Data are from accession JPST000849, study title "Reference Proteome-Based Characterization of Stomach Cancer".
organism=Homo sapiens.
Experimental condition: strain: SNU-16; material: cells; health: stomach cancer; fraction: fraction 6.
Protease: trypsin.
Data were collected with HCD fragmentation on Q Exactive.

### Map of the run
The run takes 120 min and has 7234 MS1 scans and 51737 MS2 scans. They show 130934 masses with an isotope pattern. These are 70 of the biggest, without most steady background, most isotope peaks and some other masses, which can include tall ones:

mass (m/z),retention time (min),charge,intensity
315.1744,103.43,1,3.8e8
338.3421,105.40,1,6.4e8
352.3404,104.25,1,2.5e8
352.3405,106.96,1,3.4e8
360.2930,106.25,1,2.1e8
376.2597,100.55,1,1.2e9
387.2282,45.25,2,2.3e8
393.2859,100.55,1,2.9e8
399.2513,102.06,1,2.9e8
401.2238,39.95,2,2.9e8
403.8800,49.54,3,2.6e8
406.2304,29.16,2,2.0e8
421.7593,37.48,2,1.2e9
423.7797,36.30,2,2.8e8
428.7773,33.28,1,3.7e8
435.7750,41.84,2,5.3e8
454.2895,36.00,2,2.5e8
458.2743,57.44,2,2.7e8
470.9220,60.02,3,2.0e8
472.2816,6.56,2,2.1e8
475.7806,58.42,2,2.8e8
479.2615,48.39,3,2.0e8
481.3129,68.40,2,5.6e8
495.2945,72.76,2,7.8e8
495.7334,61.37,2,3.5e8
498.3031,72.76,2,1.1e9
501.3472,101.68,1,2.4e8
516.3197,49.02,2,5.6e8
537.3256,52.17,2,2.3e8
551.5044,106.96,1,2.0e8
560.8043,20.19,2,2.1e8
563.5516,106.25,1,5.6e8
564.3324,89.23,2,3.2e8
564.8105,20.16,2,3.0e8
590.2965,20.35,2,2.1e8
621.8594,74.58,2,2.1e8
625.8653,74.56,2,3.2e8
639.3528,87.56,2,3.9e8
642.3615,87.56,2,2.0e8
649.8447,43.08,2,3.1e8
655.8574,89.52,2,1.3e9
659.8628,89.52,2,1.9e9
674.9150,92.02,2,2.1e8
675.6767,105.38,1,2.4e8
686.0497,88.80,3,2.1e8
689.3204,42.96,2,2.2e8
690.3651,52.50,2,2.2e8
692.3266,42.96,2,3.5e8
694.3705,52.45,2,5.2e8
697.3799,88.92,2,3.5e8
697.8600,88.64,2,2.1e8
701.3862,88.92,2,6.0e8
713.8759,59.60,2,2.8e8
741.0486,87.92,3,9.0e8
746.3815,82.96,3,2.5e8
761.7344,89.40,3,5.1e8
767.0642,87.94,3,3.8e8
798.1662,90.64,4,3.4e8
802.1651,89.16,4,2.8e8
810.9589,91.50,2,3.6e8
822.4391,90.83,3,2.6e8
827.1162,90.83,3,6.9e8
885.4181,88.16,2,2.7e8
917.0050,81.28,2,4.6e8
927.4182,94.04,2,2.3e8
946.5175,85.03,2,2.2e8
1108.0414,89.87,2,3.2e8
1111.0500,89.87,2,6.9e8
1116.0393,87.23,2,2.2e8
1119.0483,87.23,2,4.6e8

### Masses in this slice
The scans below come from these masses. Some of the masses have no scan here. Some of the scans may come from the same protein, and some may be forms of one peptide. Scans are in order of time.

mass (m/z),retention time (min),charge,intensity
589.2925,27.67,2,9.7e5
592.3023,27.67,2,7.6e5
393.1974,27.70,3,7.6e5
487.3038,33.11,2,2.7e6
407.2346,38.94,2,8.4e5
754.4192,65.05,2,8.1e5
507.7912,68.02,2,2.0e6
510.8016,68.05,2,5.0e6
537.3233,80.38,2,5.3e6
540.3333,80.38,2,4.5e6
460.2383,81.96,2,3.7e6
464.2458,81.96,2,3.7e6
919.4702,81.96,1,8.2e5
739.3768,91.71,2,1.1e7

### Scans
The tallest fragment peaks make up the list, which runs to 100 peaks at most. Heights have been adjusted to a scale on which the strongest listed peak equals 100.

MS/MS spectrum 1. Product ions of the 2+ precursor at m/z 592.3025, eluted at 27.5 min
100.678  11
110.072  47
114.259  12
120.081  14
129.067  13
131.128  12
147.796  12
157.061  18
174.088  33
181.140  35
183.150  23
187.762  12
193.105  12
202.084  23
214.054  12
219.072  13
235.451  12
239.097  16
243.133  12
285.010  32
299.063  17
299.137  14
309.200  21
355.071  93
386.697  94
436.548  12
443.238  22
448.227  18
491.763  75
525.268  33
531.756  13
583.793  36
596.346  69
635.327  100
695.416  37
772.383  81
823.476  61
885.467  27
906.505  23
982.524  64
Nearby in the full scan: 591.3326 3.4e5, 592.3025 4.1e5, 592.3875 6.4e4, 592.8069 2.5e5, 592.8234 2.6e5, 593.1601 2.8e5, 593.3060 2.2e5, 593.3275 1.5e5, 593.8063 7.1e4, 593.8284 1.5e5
Best match: NSPLHYYQR(+6.02)
Posterior probability: 99%
Explained peaks: immonium H (110.072) | a2 (174.088) | y1 (181.140) | b2 (202.084) | b3 (299.137) | y2 (309.200) | y5²⁺ (386.697) | y6²⁺ (443.238) | y7²⁺ (491.763) | precursor-NH3²⁺ (583.793) | y4 (635.327) | y5 (772.383) | y6 (885.467) | y7 (982.524)

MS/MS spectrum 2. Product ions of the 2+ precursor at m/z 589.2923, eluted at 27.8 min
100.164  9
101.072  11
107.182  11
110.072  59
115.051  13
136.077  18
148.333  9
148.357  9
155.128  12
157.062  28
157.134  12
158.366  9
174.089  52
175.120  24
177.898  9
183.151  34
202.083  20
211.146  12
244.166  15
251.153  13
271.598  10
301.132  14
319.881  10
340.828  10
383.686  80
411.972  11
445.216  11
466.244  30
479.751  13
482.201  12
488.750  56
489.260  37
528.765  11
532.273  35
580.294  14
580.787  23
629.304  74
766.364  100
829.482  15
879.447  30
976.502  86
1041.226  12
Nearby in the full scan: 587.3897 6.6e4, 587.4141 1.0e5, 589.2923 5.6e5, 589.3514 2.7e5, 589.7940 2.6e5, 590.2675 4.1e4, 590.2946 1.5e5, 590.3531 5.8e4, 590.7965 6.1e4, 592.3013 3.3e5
Relative to scan 1, the neutral mass is about 6.02 Da lighter. Recurring here: that scan's b2. Moved by the same mass, divided by the ion's charge: scan 1's y1 to 175.120, y4 to 629.304, y5 to 766.364, y5²⁺ to 383.686, y6 to 879.447.
Best match: NSPLHYYQR
Posterior probability: 99%
Explained peaks: immonium Q (101.072) | immonium H (110.072) | immonium Y (136.077) | a2 (174.089) | y1 (175.120) | internal PL-CO (183.151) | b2 (202.083) | internal PL (211.146) | internal LH (251.153) | internal HY (301.132) | y5²⁺ (383.686) | y3 (466.244) | y7²⁺ (488.750) | y8²⁺ (532.273) | precursor-H2O²⁺ (580.294) | precursor-NH3²⁺ (580.787) | y4 (629.304) | y5 (766.364) | y6 (879.447) | y7 (976.502)

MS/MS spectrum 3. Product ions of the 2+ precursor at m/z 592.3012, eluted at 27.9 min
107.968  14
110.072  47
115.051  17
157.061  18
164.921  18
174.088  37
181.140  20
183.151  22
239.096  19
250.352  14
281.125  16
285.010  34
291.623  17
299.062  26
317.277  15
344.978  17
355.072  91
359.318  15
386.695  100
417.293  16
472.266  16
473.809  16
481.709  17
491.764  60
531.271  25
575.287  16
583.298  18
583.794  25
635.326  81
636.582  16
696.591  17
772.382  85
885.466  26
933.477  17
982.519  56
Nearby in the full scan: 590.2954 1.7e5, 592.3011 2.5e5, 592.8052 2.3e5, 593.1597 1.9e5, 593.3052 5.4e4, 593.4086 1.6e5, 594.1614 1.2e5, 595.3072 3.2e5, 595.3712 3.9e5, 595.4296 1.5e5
Same precursor as scan 1 and at about the same time. The peaks in common include scan 1's y1, y4, y5, y5²⁺, y6, y7 and y7²⁺.
Best match: NSPLHYYQR(+6.02)
Posterior probability: 99%
Explained peaks: immonium H (110.072) | a2 (174.088) | y1 (181.140) | b3-H2O (281.125) | y5²⁺ (386.695) | y3 (472.266) | y7²⁺ (491.764) | b5-H2O (531.271) | precursor-H2O²⁺ (583.298) | precursor-NH3²⁺ (583.794) | y4 (635.326) | y5 (772.382) | y6 (885.466) | y7 (982.519)

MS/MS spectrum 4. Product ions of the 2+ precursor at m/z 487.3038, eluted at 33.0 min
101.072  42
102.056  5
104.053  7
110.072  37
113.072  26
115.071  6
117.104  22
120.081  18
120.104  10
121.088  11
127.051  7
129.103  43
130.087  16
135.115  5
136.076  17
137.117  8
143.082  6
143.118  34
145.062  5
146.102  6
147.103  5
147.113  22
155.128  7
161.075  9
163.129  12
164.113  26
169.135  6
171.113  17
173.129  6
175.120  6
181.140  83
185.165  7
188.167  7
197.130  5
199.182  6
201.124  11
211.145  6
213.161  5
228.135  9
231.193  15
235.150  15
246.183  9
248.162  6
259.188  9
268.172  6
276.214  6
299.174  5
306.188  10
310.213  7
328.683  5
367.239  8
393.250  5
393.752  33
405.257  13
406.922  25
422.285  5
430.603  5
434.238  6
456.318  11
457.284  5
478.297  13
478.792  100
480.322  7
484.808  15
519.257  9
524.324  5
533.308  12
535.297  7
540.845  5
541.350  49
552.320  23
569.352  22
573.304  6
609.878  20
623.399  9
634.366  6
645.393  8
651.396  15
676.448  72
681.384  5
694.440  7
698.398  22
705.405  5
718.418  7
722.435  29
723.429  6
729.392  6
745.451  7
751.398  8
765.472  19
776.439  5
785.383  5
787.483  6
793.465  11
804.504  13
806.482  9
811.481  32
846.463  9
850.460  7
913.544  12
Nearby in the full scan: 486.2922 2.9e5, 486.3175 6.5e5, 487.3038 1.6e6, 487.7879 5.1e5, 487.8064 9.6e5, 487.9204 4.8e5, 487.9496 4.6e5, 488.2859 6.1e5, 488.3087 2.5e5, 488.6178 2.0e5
Best match: R(+6.02)LEFVAAR(+6.02)
Posterior probability: 99%
Explained peaks: immonium E (102.056) | immonium F (120.081) | y1-H2O (163.129) | y1-NH3 (164.113) | y1 (181.140) | y2-NH3 (235.150) | b2-NH3 (259.188) | b2 (276.214) | y3-NH3 (306.188) | b3 (405.257) | y4 (422.285) | precursor-H2O²⁺ (478.297) | precursor-NH3²⁺ (478.792) | b4-NH3 (535.297) | b4 (552.320) | y5 (569.352) | a5 (623.399) | b5-NH3 (634.366) | b5 (651.396) | a6 (694.440) | y6 (698.398) | b6-NH3 (705.405) | b6 (722.435) | a7 (765.472) | b7-NH3 (776.439) | b7 (793.465) | y7 (811.481)

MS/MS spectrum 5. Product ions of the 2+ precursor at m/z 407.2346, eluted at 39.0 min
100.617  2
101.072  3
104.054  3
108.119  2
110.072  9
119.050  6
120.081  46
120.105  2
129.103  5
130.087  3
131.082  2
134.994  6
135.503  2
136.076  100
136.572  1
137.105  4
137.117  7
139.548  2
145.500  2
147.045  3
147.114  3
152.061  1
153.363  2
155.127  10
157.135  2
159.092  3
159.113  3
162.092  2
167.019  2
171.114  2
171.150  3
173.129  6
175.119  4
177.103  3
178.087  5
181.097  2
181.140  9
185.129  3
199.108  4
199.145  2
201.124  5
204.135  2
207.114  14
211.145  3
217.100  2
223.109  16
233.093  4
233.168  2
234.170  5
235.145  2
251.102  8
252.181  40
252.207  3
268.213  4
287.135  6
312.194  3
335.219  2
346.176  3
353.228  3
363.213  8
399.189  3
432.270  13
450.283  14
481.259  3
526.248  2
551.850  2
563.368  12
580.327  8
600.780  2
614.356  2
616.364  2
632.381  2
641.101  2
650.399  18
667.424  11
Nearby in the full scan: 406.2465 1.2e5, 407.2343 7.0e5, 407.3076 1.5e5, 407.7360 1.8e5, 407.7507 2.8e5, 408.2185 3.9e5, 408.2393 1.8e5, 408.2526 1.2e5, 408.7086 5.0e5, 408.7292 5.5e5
Best match: YSLPTPK(+8.01)
Posterior probability: 99%
Explained peaks: immonium Y (136.076) | y1-H2O (137.117) | y1 (155.127) | internal PT-CO (171.114) | internal SL-CO (173.129) | internal PT-H2O (181.097) | internal PT (199.108) | internal SL (201.124) | internal LP (211.145) | a2 (223.109) | b2-H2O (233.093) | y2-H2O (234.170) | b2 (251.102) | y2 (252.181) | internal LPT (312.194) | y3-H2O (335.219) | b3-H2O (346.176) | y3 (353.228) | y4-H2O (432.270) | y4 (450.283) | y5 (563.368) | y6-H2O (632.381) | y6 (650.399)

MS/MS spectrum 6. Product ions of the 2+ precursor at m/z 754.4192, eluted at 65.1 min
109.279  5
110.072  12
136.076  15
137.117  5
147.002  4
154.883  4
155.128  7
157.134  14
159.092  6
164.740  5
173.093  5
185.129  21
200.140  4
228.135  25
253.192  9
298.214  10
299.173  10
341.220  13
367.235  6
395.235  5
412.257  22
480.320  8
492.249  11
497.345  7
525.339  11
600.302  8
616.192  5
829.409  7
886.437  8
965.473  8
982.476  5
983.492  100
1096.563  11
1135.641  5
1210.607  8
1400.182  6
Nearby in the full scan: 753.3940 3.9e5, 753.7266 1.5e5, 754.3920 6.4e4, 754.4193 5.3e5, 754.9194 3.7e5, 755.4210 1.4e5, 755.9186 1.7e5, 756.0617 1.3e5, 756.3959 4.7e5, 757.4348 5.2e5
Best match: ALLNLPGTQTSGEAK(+8.01)
Posterior probability: 99%
Explained peaks: y1-H2O (137.117) | y1 (155.128) | a2 (157.134) | b2 (185.129) | internal LN-CO (200.140) | internal LN (228.135) | b3 (298.214) | internal LLN (341.220) | b4-NH3 (395.235) | b4 (412.257) | y10²⁺ (492.249) | a5 (497.345) | b5 (525.339) | y6 (600.302) | y8 (829.409) | y9 (886.437) | y10-H2O (965.473) | y10 (983.492) | y11 (1096.563) | y12 (1210.607)

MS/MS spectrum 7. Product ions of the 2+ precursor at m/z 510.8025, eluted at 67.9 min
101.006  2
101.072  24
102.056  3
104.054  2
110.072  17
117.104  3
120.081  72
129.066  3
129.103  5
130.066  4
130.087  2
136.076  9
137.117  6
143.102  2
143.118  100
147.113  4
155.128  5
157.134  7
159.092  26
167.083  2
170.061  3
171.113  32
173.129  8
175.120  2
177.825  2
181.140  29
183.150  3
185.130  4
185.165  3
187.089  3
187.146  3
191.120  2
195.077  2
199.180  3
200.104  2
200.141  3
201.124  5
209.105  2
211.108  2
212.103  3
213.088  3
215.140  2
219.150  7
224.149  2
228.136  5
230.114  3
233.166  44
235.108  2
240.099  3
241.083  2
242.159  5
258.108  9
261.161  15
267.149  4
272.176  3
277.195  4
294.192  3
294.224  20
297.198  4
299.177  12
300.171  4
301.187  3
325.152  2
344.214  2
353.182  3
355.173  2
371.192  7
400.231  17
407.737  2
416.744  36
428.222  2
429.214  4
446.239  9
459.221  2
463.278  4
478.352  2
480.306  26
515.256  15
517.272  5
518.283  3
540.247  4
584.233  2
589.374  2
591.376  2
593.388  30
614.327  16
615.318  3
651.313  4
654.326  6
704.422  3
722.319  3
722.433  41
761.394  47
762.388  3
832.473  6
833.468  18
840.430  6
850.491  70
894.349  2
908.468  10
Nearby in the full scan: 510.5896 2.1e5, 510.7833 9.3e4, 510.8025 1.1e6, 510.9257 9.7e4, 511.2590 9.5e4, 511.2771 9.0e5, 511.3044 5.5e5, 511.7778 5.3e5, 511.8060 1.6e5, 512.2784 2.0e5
Best match: AVQELWLR(+6.02)
Posterior probability: 99%
Explained peaks: immonium Q (101.072) | immonium E (102.056) | a2 (143.118) | immonium W (159.092) | b2 (171.113) | y1 (181.140) | internal VQ-CO (200.141) | internal VQ (228.136) | internal QE-CO (230.114) | internal QE-H2O (240.099) | internal QE (258.108) | internal LW-CO (272.176) | y2-NH3 (277.195) | y2 (294.224) | y4²⁺ (297.198) | internal LW (300.171) | internal QEL-H2O (353.182) | internal QEL (371.192) | y6-H2O²⁺ (416.744) | internal ELW (429.214) | y3-NH3 (463.278) | y3 (480.306) | y4 (593.388) | y5-H2O (704.422) | y5 (722.433) | y6-H2O (832.473) | y6-NH3 (833.468) | y6 (850.491)

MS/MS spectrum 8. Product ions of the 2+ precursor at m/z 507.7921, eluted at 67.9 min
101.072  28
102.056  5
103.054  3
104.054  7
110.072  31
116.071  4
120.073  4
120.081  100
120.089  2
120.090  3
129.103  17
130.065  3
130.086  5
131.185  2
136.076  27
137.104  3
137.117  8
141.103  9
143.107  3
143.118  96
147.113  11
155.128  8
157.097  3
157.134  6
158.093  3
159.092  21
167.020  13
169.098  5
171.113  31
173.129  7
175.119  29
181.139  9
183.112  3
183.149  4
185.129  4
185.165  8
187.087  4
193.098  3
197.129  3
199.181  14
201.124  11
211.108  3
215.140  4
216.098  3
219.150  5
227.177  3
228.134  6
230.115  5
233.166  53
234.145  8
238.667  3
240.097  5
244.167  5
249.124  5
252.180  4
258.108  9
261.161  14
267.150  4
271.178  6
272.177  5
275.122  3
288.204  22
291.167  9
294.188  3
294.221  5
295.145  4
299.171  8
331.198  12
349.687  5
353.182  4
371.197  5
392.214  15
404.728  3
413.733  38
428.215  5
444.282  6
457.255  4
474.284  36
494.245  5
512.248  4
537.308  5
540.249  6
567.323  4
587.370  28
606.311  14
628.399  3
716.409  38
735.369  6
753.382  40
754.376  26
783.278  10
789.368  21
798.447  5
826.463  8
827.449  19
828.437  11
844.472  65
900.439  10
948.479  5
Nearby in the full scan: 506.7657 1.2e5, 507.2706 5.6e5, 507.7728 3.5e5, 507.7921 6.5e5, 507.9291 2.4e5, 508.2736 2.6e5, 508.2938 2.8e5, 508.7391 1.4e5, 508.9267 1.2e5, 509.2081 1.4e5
Compared with scan 7, the neutral mass is about 6.02 Da lighter. Shared peaks include that scan's b2. Shifted by that mass, divided by the ion's charge: scan 7's y1 to 175.119, y2 to 288.204, y3 to 474.284, y4 to 587.370, y4²⁺ to 294.188.
Best match: AVQELWLR
Posterior probability: 99%
Explained peaks: immonium Q (101.072) | immonium E (102.056) | a2 (143.118) | y1-NH3 (158.093) | immonium W (159.092) | b2 (171.113) | y1 (175.119) | a3 (271.178) | y2 (288.204) | y4²⁺ (294.188) | b3 (299.171) | y6-H2O²⁺ (413.733) | b4 (428.215) | y3-NH3 (457.255) | y3 (474.284) | y4 (587.370) | y5 (716.409) | y6-H2O (826.463) | y6-NH3 (827.449) | y6 (844.472)

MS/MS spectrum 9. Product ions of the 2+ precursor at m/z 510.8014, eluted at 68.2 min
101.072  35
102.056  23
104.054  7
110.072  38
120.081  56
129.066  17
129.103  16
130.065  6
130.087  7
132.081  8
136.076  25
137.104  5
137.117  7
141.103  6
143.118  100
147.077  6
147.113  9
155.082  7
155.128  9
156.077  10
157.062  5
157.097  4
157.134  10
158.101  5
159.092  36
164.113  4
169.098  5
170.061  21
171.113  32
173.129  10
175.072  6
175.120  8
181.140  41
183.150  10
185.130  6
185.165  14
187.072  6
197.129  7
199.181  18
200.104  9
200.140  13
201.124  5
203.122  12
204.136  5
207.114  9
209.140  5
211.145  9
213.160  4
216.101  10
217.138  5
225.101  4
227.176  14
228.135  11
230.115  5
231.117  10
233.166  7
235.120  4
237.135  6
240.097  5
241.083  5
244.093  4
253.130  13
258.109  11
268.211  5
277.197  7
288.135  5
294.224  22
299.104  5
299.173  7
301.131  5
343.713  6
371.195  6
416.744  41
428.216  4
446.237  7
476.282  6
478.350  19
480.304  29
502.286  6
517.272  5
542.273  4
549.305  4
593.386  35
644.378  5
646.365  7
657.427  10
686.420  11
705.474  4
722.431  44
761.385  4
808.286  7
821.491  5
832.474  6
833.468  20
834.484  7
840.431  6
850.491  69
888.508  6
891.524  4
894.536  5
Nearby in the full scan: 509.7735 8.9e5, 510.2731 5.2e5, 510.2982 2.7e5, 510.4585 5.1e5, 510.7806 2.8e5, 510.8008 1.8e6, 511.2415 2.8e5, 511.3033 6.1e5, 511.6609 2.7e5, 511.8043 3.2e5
The same precursor as scan 7 and at about the same time. The peaks in common include that scan's b2, y1, y2, y3, y4, y5 and y6.
Best match: AVQELWLR(+6.02)
Posterior probability: 99%
Explained peaks: immonium Q (101.072) | immonium E (102.056) | a2 (143.118) | immonium W (159.092) | y1-NH3 (164.113) | b2 (171.113) | y1 (181.140) | y2-NH3 (277.197) | y2 (294.224) | b3 (299.173) | internal QEL (371.195) | y6-H2O²⁺ (416.744) | b4 (428.216) | y3 (480.304) | precursor-NH3²⁺ (502.286) | y4 (593.386) | y5 (722.431) | y6-H2O (832.474) | y6-NH3 (833.468) | y6 (850.491)

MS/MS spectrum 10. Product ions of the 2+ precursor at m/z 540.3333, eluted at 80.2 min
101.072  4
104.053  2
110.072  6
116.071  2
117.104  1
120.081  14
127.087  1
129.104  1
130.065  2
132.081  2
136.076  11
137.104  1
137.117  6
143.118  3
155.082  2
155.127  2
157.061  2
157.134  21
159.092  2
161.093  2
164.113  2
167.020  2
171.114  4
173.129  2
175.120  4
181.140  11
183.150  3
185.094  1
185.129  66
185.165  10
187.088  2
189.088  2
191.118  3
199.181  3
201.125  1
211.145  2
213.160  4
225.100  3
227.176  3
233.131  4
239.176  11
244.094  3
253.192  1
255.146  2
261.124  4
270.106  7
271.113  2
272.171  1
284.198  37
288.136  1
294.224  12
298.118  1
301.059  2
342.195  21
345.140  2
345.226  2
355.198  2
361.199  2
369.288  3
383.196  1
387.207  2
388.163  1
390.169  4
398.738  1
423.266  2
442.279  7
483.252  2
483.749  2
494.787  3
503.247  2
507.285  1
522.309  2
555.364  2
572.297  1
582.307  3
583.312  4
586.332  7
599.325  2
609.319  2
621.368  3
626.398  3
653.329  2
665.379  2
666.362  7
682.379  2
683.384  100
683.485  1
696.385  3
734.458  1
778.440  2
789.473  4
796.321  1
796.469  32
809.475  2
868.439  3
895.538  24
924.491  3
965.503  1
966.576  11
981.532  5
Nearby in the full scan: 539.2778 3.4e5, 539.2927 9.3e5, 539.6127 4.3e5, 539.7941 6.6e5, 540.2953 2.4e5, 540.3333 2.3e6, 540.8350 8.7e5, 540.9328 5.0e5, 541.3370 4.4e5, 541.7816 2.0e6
Best match: LAVLPYELR(+6.02)
Posterior probability: 99%
Explained peaks: immonium Y (136.076) | internal AV-CO (143.118) | a2 (157.134) | y1-NH3 (164.113) | internal AV (171.114) | y1 (181.140) | internal LP-CO (183.150) | b2 (185.129) | internal VL-CO (185.165) | internal LP (211.145) | internal VL (213.160) | internal PY-CO (233.131) | internal PY (261.124) | b3 (284.198) | y2 (294.224) | y5²⁺ (342.195) | internal PYE (390.169) | y6²⁺ (398.738) | y3 (423.266) | y4 (586.332) | y5-H2O (665.379) | y5-NH3 (666.362) | y5 (683.384) | y6 (796.469) | y7 (895.538) | y8 (966.576)

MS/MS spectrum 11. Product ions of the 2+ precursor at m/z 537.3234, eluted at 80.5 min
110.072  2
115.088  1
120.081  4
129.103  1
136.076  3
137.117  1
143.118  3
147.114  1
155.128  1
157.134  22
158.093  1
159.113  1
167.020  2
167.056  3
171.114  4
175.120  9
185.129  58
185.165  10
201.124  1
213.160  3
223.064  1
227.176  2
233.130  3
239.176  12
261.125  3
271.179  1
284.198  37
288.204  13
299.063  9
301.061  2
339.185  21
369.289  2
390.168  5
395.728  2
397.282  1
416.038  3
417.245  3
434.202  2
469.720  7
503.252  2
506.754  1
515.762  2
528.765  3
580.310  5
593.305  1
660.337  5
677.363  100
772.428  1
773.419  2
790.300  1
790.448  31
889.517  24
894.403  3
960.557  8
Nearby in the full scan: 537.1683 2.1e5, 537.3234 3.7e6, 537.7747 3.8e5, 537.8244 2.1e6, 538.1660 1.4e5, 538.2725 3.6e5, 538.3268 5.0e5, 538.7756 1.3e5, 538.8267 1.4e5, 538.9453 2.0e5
Against scan 10, this peptide measures about 6.02 Da lighter. Shared peaks include scan 10's b2 and b3. Shifted by that mass: scan 10's y1 to 175.120, y2 to 288.204, y3 to 417.245, y4 to 580.310, y5 to 677.363.
Best match: LAVLPYELR
Posterior probability: 99%
Explained peaks: immonium Y (136.076) | internal AV-CO (143.118) | a2 (157.134) | y1-NH3 (158.093) | internal AV (171.114) | y1 (175.120) | b2 (185.129) | internal VL-CO (185.165) | internal VL (213.160) | internal PY-CO (233.130) | internal PY (261.125) | y2-NH3 (271.179) | b3 (284.198) | y2 (288.204) | y5²⁺ (339.185) | a4 (369.289) | internal PYE (390.168) | y6²⁺ (395.728) | b4 (397.282) | y3 (417.245) | internal LPYE (503.252) | y4 (580.310) | y5-NH3 (660.337) | y5 (677.363) | y6-NH3 (773.419) | y6 (790.448) | y7 (889.517) | y8 (960.557)

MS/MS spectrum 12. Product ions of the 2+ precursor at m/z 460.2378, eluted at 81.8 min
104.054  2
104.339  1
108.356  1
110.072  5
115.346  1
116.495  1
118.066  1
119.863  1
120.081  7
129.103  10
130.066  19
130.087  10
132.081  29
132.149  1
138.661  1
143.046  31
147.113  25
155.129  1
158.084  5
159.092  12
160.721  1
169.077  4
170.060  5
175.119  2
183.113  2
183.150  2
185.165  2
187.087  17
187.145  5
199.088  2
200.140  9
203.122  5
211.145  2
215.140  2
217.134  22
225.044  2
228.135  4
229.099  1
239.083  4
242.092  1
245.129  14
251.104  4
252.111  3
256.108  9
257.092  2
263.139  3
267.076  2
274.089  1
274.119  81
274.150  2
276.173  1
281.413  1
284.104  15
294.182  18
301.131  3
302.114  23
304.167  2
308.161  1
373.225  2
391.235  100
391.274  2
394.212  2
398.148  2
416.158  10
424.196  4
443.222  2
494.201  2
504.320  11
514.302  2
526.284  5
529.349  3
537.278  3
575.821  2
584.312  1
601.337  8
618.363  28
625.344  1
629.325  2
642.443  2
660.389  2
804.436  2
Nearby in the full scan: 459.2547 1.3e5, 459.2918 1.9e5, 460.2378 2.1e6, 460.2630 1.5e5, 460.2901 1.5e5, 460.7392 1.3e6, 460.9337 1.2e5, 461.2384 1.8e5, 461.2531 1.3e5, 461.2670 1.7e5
Best match: DWNIPFK
Posterior probability: 99%
Explained peaks: immonium F (120.081) | y1-H2O (129.103) | y1-NH3 (130.087) | y1 (147.113) | immonium W (159.092) | internal IP-CO (183.150) | internal NI-CO (200.140) | internal IP (211.145) | internal PF-CO (217.134) | internal NI (228.135) | internal PF (245.129) | a2 (274.119) | y2-H2O (276.173) | b2-H2O (284.104) | y2 (294.182) | internal WN (301.131) | b2 (302.114) | y3-H2O (373.225) | y3 (391.235) | y6-NH3²⁺ (394.212) | b3-H2O (398.148) | b3 (416.158) | y4 (504.320) | y5-NH3 (601.337) | y5 (618.363) | y6 (804.436)

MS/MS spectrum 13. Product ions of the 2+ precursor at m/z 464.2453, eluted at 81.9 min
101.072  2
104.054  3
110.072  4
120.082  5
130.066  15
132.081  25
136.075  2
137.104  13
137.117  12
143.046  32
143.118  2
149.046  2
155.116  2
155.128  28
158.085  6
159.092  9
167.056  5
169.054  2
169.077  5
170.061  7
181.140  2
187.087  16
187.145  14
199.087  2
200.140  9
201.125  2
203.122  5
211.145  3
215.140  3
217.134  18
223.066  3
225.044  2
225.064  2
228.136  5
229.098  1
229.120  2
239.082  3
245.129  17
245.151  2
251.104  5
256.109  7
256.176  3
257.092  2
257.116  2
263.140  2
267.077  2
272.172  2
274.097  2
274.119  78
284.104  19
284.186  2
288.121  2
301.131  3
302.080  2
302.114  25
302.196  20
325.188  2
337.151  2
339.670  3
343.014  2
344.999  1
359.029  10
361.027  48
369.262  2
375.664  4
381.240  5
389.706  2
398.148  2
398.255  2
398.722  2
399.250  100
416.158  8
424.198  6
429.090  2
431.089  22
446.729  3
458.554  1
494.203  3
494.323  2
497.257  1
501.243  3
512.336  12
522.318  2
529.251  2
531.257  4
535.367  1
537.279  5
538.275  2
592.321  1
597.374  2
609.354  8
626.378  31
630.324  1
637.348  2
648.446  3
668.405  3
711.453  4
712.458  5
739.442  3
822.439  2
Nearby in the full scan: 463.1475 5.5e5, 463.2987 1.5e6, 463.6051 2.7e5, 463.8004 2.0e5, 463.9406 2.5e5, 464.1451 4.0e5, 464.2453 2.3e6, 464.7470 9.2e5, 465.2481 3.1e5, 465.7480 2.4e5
Against scan 12, the neutral mass is about 8.01 Da heavier. Shared peaks include that scan's b2 and b3. Shifted by that mass: that scan's y1 to 155.128, y2 to 302.196, y3 to 399.250, y4 to 512.336, y5 to 626.378.
Best match: DWNIPFK(+8.01)
Posterior probability: 99%
Explained peaks: immonium F (120.082) | y1-H2O (137.117) | y1 (155.128) | immonium W (159.092) | internal NI-CO (200.140) | internal IP (211.145) | internal PF-CO (217.134) | internal NI (228.136) | internal PF (245.129) | a2 (274.119) | b2-H2O (284.104) | y2-H2O (284.186) | internal WN (301.131) | b2 (302.114) | y2 (302.196) | internal NIP (325.188) | y3-H2O (381.240) | b3-H2O (398.148) | y3 (399.250) | b3 (416.158) | y4-H2O (494.323) | y4 (512.336) | y5-NH3 (609.354) | y5 (626.378)

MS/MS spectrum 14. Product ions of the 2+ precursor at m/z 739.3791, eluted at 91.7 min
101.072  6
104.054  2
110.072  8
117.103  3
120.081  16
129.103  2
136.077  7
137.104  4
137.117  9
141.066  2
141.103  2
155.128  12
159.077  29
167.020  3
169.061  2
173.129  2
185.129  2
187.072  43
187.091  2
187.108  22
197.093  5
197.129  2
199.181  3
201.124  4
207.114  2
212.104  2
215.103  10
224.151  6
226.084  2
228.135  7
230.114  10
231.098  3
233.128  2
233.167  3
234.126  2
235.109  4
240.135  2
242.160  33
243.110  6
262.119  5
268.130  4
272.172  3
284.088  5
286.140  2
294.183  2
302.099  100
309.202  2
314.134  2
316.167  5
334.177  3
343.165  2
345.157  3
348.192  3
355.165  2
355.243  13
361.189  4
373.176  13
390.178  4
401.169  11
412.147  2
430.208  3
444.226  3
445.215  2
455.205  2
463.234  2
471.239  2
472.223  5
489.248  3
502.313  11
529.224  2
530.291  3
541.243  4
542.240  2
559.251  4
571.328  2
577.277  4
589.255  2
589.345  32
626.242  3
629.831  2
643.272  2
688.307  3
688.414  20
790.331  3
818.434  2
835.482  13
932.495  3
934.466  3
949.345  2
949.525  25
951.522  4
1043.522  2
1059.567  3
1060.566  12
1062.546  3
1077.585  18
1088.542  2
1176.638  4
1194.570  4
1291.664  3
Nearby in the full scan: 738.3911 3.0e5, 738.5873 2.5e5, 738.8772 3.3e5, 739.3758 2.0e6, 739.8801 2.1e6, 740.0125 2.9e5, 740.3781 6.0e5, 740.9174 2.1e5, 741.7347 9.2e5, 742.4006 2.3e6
Best match: DADVQNFVSFISK(+8.01)
Posterior probability: 99%
Explained peaks: immonium Q (101.072) | immonium F (120.081) | y1-H2O (137.117) | y1 (155.128) | a2 (159.077) | b2-H2O (169.061) | internal IS-CO (173.129) | b2 (187.072) | internal VS (187.108) | internal IS (201.124) | internal SF-CO (207.114) | internal DV (215.103) | y2-H2O (224.151) | internal VQ (228.135) | internal NF-CO (234.126) | internal SF (235.109) | y2 (242.160) | internal QN (243.110) | internal NF (262.119) | b3-H2O (284.088) | internal ADV (286.140) | b3 (302.099) | internal FVS-H2O (316.167) | internal FVS (334.177) | internal DVQ (343.165) | internal SFI (348.192) | y3 (355.243) | internal NFV (361.189) | a4 (373.176) | internal QNF (390.178) | b4 (401.169) | internal VQNF (489.248) | y4 (502.313) | b5 (529.224) | y9-H2O²⁺ (530.291) | y5 (589.345) | b6-NH3 (626.242) | b6 (643.272) | y6 (688.414) | y7 (835.482) | y8-NH3 (932.495) | y8 (949.525) | y9-H2O (1059.567) | y9-NH3 (1060.566) | y9 (1077.585)

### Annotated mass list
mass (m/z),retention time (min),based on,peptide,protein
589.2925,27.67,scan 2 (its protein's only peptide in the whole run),NSPLHYYQR,TMEM45B (rests on one peptide)
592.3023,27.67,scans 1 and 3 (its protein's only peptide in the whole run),NSPLHYYQR(+6.02),TMEM45B (rests on one peptide)
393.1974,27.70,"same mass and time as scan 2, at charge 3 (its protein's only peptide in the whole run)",NSPLHYYQR,TMEM45B (rests on one peptide)
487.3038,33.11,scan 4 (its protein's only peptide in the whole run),R(+6.02)LEFVAAR(+6.02),PVR (rests on one peptide)
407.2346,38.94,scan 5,YSLPTPK(+8.01),NOB1
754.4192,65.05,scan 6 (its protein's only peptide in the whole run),ALLNLPGTQTSGEAK(+8.01),TOE1 (rests on one peptide)
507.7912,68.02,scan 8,AVQELWLR,ECI1
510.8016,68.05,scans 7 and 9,AVQELWLR(+6.02),ECI1
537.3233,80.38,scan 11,LAVLPYELR,NOB1
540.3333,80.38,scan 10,LAVLPYELR(+6.02),NOB1
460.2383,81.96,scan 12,DWNIPFK,NIFK
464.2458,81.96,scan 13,DWNIPFK(+8.01),NIFK
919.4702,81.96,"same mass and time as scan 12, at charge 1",DWNIPFK,NIFK
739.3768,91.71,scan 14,DADVQNFVSFISK(+8.01),ECI1

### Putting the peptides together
- Scans 5, 10 and 11: 2 peptides of RNA-binding protein NOB1 (NOB1, Q9ULX3). These scans cover residues 46-54 and 324-330 of its 412 residues.
- Scans 7, 8, 9 and 14: 2 peptides of Enoyl-CoA delta isomerase 1, mitochondrial (ECI1, P42126). These scans cover residues 127-134 and 271-283 of its 302 residues.